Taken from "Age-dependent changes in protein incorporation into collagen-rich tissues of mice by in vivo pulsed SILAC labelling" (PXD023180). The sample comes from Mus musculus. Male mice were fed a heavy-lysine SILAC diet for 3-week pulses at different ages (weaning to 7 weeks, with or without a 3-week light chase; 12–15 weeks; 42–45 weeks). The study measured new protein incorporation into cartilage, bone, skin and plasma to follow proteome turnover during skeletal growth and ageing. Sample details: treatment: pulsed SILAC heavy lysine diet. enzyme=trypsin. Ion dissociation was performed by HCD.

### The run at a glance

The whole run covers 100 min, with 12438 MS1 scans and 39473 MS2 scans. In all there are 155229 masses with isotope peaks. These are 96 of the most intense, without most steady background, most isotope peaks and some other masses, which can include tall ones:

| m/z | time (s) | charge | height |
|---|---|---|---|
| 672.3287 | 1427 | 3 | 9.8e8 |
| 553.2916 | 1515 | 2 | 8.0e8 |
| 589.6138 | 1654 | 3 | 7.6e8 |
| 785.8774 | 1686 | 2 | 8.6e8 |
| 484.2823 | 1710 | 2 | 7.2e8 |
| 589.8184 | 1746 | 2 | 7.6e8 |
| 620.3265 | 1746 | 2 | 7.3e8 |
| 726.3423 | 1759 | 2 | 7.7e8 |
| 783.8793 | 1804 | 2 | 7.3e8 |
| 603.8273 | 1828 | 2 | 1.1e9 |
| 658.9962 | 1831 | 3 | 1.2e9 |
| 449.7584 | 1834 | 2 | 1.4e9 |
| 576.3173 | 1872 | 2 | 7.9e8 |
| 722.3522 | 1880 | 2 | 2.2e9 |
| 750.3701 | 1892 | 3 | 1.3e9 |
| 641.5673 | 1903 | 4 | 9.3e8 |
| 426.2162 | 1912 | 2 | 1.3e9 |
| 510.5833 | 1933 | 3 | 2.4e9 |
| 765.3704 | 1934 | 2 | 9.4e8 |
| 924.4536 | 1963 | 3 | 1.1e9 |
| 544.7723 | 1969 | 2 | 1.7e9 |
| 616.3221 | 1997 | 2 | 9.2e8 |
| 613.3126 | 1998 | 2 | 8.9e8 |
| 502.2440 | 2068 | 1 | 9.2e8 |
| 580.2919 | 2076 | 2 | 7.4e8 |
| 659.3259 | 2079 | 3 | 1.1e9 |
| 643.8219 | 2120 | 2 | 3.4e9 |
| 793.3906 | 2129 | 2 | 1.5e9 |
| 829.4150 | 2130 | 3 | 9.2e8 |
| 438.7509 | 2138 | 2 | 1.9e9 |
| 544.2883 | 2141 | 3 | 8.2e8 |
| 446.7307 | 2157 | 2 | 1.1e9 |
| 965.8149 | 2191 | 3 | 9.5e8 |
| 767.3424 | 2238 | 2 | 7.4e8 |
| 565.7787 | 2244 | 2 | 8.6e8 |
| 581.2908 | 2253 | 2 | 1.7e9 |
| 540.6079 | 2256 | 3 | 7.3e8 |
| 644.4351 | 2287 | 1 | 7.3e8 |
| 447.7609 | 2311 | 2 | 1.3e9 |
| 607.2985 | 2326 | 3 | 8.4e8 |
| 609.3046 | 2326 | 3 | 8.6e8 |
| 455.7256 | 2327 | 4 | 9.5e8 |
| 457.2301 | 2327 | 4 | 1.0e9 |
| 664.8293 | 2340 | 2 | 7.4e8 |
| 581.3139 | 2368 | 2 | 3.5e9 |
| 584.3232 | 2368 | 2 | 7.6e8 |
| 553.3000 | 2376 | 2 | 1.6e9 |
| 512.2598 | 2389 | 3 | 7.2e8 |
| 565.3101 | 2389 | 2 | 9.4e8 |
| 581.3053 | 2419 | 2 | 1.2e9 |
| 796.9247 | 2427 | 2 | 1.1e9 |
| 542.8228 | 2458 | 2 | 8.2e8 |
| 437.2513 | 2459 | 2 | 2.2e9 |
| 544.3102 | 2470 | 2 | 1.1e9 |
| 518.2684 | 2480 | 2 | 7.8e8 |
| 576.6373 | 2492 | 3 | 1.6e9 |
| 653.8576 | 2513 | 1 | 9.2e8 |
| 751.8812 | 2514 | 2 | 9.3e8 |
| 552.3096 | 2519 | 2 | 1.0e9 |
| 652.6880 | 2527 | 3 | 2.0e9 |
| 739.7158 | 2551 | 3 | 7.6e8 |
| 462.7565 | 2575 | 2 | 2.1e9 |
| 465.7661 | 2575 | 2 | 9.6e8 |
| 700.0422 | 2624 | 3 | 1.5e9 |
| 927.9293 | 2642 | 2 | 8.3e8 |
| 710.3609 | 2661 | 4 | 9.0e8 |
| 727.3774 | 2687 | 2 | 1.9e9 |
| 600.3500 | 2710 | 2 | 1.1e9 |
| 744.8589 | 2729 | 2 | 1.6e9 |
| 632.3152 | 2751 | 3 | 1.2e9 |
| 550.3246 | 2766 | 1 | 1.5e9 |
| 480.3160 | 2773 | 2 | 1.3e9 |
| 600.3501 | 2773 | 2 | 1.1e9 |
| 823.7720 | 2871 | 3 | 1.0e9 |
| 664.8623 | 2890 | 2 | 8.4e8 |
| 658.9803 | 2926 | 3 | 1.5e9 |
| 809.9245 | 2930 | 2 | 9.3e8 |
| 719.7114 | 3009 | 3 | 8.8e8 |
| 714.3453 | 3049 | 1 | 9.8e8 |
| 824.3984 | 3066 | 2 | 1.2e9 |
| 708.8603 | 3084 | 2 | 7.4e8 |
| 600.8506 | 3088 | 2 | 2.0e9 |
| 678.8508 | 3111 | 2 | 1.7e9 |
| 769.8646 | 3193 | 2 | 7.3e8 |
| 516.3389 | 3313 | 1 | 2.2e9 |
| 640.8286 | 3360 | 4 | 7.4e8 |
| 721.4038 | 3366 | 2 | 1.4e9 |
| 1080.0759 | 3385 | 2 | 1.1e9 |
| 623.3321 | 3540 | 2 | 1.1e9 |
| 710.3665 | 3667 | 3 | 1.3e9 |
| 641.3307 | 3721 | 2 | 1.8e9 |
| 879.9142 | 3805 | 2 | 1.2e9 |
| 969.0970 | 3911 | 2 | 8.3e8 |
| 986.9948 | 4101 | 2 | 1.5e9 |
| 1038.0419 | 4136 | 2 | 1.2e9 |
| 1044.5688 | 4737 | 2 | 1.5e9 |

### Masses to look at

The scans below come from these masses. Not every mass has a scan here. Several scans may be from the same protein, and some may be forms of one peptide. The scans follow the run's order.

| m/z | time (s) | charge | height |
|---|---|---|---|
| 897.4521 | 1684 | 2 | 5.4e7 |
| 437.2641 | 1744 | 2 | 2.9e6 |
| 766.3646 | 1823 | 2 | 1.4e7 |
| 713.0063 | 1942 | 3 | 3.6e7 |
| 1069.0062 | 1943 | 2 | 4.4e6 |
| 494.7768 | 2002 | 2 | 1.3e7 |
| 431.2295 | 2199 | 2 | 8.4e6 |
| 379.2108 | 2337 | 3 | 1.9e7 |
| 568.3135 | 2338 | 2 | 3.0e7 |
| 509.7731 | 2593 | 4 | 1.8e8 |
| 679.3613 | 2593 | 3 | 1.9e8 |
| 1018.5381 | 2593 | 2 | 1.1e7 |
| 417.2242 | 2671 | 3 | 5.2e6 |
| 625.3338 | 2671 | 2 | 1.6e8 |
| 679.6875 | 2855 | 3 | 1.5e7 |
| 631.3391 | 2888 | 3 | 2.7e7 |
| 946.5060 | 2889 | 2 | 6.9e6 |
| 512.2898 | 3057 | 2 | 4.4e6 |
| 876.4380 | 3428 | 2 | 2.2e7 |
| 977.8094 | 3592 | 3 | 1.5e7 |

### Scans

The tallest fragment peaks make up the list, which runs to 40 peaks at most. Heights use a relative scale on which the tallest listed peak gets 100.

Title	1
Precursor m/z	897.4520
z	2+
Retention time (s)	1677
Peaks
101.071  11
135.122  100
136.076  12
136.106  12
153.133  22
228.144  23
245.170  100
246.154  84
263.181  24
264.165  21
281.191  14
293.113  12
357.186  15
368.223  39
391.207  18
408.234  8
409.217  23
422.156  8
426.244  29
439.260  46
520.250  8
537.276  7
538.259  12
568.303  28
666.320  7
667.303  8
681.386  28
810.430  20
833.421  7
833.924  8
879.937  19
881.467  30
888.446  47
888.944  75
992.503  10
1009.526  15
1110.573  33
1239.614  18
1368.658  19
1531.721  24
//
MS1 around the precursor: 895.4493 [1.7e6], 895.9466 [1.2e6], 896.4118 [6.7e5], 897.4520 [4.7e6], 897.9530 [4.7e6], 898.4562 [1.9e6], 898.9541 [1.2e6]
Candidate sequences:
- QK(+6)YEETQAELEASQK(+6) - 99%
From: Myosin-4 (Myh4, Q5SX39)
Peaks accounted for: y1-H2O+ at 135.122, b2-H2O+ at 245.170, b2-NH3+ at 246.154, prec-NH3++ at 888.944, prec-H2O++ at 888.446, y4+ at 439.260, y3+ at 368.223, y10+ at 1110.573, y8+ at 881.467, b3+ at 426.244, y5+ at 568.303, y6+ at 681.386, b2+ at 263.181, y13+ at 1531.721, b3-NH3+ at 409.217, y1+ at 153.133, y2-NH3+ at 264.165, y7+ at 810.430, y12+ at 1368.658, y11+ at 1239.614, y9+ at 1009.526, y2+ at 281.191, y1-NH3+ at 136.106, internal YE at 293.113, b4-NH3+ at 538.259, imm. Y at 136.076, a1+ at 101.071, y9-NH3+ at 992.503, b5-NH3+ at 667.303, b3-H2O+ at 408.234, internal YEE at 422.156, y14++ M+1 at 833.924, b5-H2O+ at 666.320, b4-H2O+ at 537.276, y14++ at 833.421

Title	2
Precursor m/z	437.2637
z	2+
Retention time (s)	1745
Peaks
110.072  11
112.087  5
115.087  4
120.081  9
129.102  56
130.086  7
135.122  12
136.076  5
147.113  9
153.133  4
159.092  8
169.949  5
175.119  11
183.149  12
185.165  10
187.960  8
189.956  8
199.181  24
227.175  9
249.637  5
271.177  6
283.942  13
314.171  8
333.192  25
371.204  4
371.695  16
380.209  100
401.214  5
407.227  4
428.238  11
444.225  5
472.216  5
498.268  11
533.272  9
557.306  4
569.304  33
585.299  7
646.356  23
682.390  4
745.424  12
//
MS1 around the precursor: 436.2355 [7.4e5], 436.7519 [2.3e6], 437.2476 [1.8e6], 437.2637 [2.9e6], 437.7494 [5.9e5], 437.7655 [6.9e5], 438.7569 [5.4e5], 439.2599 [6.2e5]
Candidate sequences:
- KVLAEWK - 99%
From: Myosin-4 (Myh4, Q5SX39) (or a close relative)
Peaks accounted for: y1-H2O+ at 129.102, y2+ at 333.192, y5+ at 646.356, y6+ at 745.424, y1+ at 147.113, y4+ at 533.272, imm. W at 159.092, y1-NH3+ at 130.086, y3-H2O+ at 444.225

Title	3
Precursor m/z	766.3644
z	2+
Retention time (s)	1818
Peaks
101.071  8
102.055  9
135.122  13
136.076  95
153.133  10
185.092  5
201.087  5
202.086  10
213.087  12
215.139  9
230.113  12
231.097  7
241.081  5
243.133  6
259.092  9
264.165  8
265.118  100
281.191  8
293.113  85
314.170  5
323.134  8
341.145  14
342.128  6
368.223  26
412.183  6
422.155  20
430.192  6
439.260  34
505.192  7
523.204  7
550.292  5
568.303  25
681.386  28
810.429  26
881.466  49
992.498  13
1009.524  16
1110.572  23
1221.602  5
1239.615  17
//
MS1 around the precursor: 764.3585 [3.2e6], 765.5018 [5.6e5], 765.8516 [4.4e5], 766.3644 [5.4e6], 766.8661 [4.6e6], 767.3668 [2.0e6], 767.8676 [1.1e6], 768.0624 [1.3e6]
Relative to scan 1, the neutral mass is about 262.18 Da lighter. The peaks in common include scan 1's y4+, y5+, y6+, y7+, y8+, y9+, y10+ and y11+.
Candidate sequences:
- YEETQAELEASQK(+6) - 99%
From: Myosin-4 (Myh4, Q5SX39)
Peaks accounted for: a2+ at 265.118, imm. Y at 136.076, b2+ at 293.113, y8+ at 881.466, y4+ at 439.260, y6+ at 681.386, y3+ at 368.223, y7+ at 810.429, y5+ at 568.303, y10+ at 1110.572, b3+ at 422.155, y11+ at 1239.615, y9+ at 1009.524, y9-NH3+ at 992.498, y1-H2O+ at 135.122, internal TQ at 230.113, internal ET-H2O at 213.087, y1+ at 153.133, imm. E at 102.055, internal EL-CO at 215.139, internal EE at 259.092, imm. Q at 101.071, y2-NH3+ at 264.165, y2+ at 281.191, b4+ at 523.204, b4-H2O+ at 505.192, internal ET at 231.097, internal EL at 243.133, internal ETQA at 430.192, internal AE at 201.087, internal AEL at 314.170, internal EE-H2O at 241.081, y11-H2O+ at 1221.602, y5-H2O+ at 550.292

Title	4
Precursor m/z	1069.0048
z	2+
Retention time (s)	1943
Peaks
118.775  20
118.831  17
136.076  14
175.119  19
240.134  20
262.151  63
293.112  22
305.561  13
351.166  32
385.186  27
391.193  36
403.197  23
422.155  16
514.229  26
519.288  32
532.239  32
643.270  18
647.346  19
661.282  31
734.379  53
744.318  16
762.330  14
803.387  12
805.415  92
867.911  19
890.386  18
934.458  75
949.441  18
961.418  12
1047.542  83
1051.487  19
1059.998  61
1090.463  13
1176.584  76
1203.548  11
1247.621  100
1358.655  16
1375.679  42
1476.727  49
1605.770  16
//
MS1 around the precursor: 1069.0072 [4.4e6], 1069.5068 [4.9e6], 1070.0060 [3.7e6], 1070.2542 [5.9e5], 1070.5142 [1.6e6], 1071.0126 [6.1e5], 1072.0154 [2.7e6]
Candidate sequences:
- (pyro)-QKYEETQAELEASQKESR - 99%
From: Myosin-4 (Myh4, Q5SX39)
Peaks accounted for: y11+ at 1247.621, y7+ at 805.415, y9+ at 1047.542, y10+ at 1176.584, y8+ at 934.458, y2+ at 262.151, prec-H2O++ at 1059.998, y6+ at 734.379, y13+ at 1476.727, y12+ at 1375.679, y3+ at 391.193, b4+ at 532.239, y4+ at 519.288, b5+ at 661.282, b3-H2O+ at 385.186, b4-H2O+ at 514.229, b3+ at 403.197, internal YE at 293.112, b2+ at 240.134, y5+ at 647.346, y15++ at 867.911, y1+ at 175.119, b7+ at 890.386, y16++ at 949.441, b5-H2O+ at 643.270, internal YEE at 422.155, y14+ at 1605.770, y12-NH3+ at 1358.655, b6-H2O+ at 744.318, b6+ at 762.330, imm. Y at 136.076, b9+ at 1090.463, y14++ at 803.387, b8+ at 961.418, b10+ at 1203.548

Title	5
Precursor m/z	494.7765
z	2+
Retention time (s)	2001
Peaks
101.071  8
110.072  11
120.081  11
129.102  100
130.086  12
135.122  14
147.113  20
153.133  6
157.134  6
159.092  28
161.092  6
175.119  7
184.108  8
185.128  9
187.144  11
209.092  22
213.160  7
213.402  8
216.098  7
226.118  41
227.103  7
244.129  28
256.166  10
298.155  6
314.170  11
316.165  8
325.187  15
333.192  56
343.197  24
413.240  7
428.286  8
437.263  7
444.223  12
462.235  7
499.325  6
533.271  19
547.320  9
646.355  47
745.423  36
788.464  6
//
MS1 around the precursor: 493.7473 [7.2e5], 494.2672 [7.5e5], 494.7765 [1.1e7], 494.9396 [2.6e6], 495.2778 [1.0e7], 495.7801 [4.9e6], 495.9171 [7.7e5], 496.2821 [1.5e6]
Compared with scan 2, the neutral mass is about 115.03 Da heavier. The peaks in common include scan 2's y1+, y2+, y4+, y5+ and y6+.
Candidate sequences:
- DKVLAEWK - 99%
From: Myosin-4 (Myh4, Q5SX39) (or a close relative)
Peaks accounted for: y1-H2O+ at 129.102, y2+ at 333.192, y5+ at 646.355, b2-H2O+ at 226.118, y6+ at 745.423, b2+ at 244.129, imm. W at 159.092, b3+ at 343.197, y1+ at 147.113, y4+ at 533.271, b3-H2O+ at 325.187, y3-H2O+ at 444.223, y1-NH3+ at 130.086, internal LAE at 314.170, internal LA at 185.128, y2-NH3+ at 316.165, internal VLAE at 413.240, internal VL at 213.160, y3+ at 462.235, y7++ at 437.263, b2-NH3+ at 227.103, internal LA-CO at 157.134

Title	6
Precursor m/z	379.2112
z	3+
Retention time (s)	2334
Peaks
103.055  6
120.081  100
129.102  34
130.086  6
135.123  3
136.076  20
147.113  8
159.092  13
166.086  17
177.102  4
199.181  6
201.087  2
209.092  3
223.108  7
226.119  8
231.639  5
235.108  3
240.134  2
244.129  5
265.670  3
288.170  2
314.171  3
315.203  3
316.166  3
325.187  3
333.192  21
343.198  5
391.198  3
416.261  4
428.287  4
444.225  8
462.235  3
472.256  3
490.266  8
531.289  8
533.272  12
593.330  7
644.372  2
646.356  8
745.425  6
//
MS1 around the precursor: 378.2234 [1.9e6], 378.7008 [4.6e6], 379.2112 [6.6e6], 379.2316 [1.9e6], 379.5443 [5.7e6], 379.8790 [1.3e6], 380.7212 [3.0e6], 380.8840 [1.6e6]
Compared with scan 5, this peptide measures about 147.07 Da heavier. The peaks in common include that scan's y1+, y2+, y3+, y4+, y5+ and y6+. Shifted by that mass: that scan's b2+ to 391.198 (b3+ here), b3+ to 490.266 (b4+ here).
Candidate sequences:
- FDKVLAEWK - 99%
From: Myosin-4 (Myh4, Q5SX39) (or a close relative)
Peaks accounted for: imm. F at 120.081, y1-H2O+ at 129.102, y2+ at 333.192, imm. W at 159.092, y4+ at 533.272, y5+ at 646.356, y3-H2O+ at 444.225, y1+ at 147.113, b4+ at 490.266, y3-NH3++ at 223.108, y6+ at 745.425, y1-NH3+ at 130.086, internal DK at 244.129, internal DKV at 343.198, y3+ at 462.235, b4-H2O+ at 472.256, y2-NH3+ at 316.166, a2+ at 235.108, internal LAE at 314.171, b3+ at 391.198, internal AE at 201.087

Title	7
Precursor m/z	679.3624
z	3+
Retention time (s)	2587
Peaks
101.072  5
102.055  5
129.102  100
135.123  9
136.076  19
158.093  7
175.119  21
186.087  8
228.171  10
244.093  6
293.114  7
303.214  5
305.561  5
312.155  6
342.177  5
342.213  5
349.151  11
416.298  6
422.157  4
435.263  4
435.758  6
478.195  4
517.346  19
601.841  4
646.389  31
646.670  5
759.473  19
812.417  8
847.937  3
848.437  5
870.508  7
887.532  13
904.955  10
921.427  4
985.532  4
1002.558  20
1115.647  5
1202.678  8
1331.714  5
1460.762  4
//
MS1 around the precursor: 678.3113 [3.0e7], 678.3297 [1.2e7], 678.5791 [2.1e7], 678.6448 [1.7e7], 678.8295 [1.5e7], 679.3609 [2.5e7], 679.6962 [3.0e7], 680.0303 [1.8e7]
Candidate sequences:
- VKNAYEESLDQLETLKR - 98%
From: Myosin-4 (Myh4, Q5SX39)
Peaks accounted for: y5+ at 646.389, y1+ at 175.119, y8+ at 1002.558, y6+ at 759.473, imm. Y at 136.076, y4+ at 517.346, y7+ at 887.532, internal NAY at 349.151, b2+ at 228.171, y15++ at 904.955, internal NA at 186.087, y13++ at 812.417, y10+ at 1202.678, internal YE at 293.114, y1-NH3+ at 158.093, y7-NH3+ at 870.508, y3+ at 416.298, y7-NH3++ at 435.758, internal DQ at 244.093, y9+ at 1115.647, y2+ at 303.214, y11+ at 1331.714, imm. Q at 101.072, y14++ M+1 at 848.437, b3+ at 342.213, imm. E at 102.055, y7-H2O++ at 435.263, y12+ at 1460.762, internal NAYE at 478.195, internal YEE at 422.157, b8+ at 921.427, y8-NH3+ at 985.532, y10++ at 601.841, y14++ at 847.937

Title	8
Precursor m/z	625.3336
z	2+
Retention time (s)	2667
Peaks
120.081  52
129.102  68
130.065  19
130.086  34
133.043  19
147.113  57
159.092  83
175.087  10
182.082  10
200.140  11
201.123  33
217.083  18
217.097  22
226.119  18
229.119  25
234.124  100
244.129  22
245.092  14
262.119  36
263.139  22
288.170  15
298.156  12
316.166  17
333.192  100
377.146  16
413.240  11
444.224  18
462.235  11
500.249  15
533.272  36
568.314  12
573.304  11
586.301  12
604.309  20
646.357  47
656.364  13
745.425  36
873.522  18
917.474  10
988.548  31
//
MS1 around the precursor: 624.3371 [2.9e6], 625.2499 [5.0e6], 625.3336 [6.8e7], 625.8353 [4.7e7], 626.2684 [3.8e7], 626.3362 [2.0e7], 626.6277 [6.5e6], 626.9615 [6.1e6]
Against scan 6, the neutral mass is about 114.04 Da heavier. Recurring here: that scan's y1+, y2+, y3+, y4+, y5+ and y6+. Moved by the same mass: that scan's b4+ to 604.309 (b5+ here).
Candidate sequences:
- NFDKVLAEWK - 99%
From: Myosin-4 (Myh4, Q5SX39) (or a close relative)
Peaks accounted for: a2+ at 234.124, y2+ at 333.192, imm. W at 159.092, y1-H2O+ at 129.102, y1+ at 147.113, imm. F at 120.081, y5+ at 646.357, y6+ at 745.425, y4+ at 533.272, b2+ at 262.119, y1-NH3+ at 130.086, y8+ at 988.548, internal DK at 244.129, b5+ at 604.309, y3-H2O+ at 444.224, y7+ at 873.522, y2-NH3+ at 316.166, b3+ at 377.146, internal LAEW at 500.249, b2-NH3+ at 245.092, b5-H2O+ at 586.301, y9++ at 568.314, y3+ at 462.235, internal VLAE at 413.240, b8+ at 917.474

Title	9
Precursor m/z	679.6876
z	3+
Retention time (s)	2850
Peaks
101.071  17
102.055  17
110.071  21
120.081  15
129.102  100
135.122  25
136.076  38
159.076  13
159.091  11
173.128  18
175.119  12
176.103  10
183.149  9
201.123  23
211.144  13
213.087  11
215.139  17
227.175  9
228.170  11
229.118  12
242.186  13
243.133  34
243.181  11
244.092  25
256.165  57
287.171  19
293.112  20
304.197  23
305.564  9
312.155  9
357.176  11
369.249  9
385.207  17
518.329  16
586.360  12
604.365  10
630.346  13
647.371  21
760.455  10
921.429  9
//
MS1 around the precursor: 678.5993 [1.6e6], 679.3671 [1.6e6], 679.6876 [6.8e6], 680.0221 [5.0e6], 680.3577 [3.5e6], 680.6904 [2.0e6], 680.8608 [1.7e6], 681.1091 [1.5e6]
Candidate sequences:
- VKNAYEESLDQLETLKR(cit) - 40%
From: Myosin-4 (Myh4, Q5SX39), if the peptide is right
Peaks accounted for: imm. Y at 136.076, y2+ at 304.197, y5+ at 647.371, y2-NH3+ at 287.171, imm. E at 102.055, imm. Q at 101.071, y4+ at 518.329, y5-NH3+ at 630.346, y1-NH3+ at 159.076, b2-NH3+ at 211.144, b2+ at 228.170, internal LDQ at 357.176, y6+ at 760.455, y1+ at 176.103, b8+ at 921.429

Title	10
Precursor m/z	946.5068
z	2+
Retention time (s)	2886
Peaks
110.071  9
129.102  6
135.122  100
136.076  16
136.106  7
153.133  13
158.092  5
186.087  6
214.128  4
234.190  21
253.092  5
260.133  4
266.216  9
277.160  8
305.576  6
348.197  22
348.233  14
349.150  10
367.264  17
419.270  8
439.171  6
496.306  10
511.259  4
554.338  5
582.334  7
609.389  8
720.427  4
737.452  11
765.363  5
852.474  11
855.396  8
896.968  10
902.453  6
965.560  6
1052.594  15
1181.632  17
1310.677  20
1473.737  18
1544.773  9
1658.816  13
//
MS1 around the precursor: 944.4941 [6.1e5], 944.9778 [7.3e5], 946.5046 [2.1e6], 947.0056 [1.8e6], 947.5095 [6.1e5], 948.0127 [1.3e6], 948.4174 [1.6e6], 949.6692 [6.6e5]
Candidate sequences:
- VK(+6)NAYEESLDQLETLK(+6) - 99%
From: Myosin-4 (Myh4, Q5SX39)
Peaks accounted for: y1-H2O+ at 135.122, b2+ at 234.190, y11+ at 1310.677, y12+ at 1473.737, y3+ at 367.264, y10+ at 1181.632, imm. Y at 136.076, y9+ at 1052.594, b3+ at 348.233, y14+ at 1658.816, y1+ at 153.133, y6+ at 737.452, y7+ at 852.474, y4+ at 496.306, internal NAY at 349.150, y15++ at 896.968, y13+ at 1544.773, y2+ at 266.216, b4+ at 419.270, y5+ at 609.389, b5+ at 582.334, y1-NH3+ at 136.106, internal NA at 186.087, y8+ at 965.560, internal NA-CO at 158.092, a5+ at 554.338, y6-NH3+ at 720.427

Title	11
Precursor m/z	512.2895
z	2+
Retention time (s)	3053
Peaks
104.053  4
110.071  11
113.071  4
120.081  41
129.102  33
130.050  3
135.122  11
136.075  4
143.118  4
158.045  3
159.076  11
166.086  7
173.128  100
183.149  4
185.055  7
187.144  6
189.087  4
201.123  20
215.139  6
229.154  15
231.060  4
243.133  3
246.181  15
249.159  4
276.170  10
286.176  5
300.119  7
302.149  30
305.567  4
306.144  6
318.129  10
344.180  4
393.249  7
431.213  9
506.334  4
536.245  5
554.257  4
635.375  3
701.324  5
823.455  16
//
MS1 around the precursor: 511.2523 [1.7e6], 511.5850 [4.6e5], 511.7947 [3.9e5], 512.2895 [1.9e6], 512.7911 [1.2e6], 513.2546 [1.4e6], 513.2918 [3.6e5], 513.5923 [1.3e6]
Candidate sequences:
- SLSTELFKV - 99%
From: Myosin-4 (Myh4, Q5SX39)
Peaks accounted for: a2+ at 173.128, imm. F at 120.081, b2+ at 201.123, y7+ at 823.455, y2+ at 246.181, y2-NH3+ at 229.154, internal FK at 276.170, internal STE at 318.129, internal LSTE at 431.213, y3+ at 393.249, internal STE-H2O at 300.119, internal EL-CO at 215.139, internal ST at 189.087, y4+ at 506.334, internal TEL at 344.180, internal EL at 243.133, y5+ at 635.375

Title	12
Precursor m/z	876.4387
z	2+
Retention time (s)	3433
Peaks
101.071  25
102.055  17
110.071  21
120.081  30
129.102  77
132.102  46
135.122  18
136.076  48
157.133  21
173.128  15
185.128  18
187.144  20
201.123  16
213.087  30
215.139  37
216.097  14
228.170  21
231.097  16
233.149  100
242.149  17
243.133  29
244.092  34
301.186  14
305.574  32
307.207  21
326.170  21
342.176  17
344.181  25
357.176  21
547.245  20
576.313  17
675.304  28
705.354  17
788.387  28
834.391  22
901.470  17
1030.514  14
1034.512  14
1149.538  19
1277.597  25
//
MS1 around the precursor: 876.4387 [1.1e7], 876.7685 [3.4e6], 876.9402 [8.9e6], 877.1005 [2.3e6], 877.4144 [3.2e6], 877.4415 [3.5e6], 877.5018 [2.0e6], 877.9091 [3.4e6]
Candidate sequences:
- VKNAYEESLDQLETL - 99%
From: Myosin-4 (Myh4, Q5SX39)
Peaks accounted for: y2+ at 233.149, imm. Y at 136.076, y1+ at 132.102, y2-H2O+ at 215.139, b11+ at 1277.597, y3-H2O+ at 344.181, imm. Q at 101.071, b7+ at 834.391, b2+ at 228.170, internal LDQ at 357.176, b10+ at 1149.538, imm. E at 102.055, b5+ at 576.313, b6+ at 705.354, b9+ at 1034.512

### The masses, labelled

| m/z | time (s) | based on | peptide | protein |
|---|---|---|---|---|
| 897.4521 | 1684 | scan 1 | QK(+6)YEETQAELEASQK(+6) | Myh4 |
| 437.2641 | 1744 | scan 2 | KVLAEWK | Myh4 (or a close relative) |
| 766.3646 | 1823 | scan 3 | YEETQAELEASQK(+6) | Myh4 |
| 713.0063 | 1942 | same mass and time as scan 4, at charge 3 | (pyro)-QKYEETQAELEASQKESR | Myh4 |
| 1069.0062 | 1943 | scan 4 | (pyro)-QKYEETQAELEASQKESR | Myh4 |
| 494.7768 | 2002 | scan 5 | DKVLAEWK | Myh4 (or a close relative) |
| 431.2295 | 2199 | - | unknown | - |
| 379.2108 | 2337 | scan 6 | FDKVLAEWK | Myh4 (or a close relative) |
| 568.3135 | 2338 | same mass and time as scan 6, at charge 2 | FDKVLAEWK | Myh4 (or a close relative) |
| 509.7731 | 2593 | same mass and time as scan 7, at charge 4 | VKNAYEESLDQLETLKR | Myh4 |
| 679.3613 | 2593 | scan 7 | VKNAYEESLDQLETLKR | Myh4 |
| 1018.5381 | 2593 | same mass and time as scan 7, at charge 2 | VKNAYEESLDQLETLKR | Myh4 |
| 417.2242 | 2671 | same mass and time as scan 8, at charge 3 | NFDKVLAEWK | Myh4 (or a close relative) |
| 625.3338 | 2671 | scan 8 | NFDKVLAEWK | Myh4 (or a close relative) |
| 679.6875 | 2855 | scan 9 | VKNAYEESLDQLETLKR(cit) (only a guess) | Myh4, if the peptide is right |
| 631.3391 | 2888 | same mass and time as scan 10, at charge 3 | VK(+6)NAYEESLDQLETLK(+6) | Myh4 |
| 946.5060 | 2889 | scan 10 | VK(+6)NAYEESLDQLETLK(+6) | Myh4 |
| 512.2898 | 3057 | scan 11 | SLSTELFKV | Myh4 |
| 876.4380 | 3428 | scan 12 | VKNAYEESLDQLETL | Myh4 |
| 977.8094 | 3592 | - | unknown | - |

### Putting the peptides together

- Scans 1, 2, 3, 4, 5, 6, 7, 8, 10, 11 and 12: 11 peptides of Myosin-4 (Myh4, Q5SX39). These scans cover residues 1452-1504 of its 1939 residues. 4 of the peptides could also come from a close relative. Scan 9 may belong here too.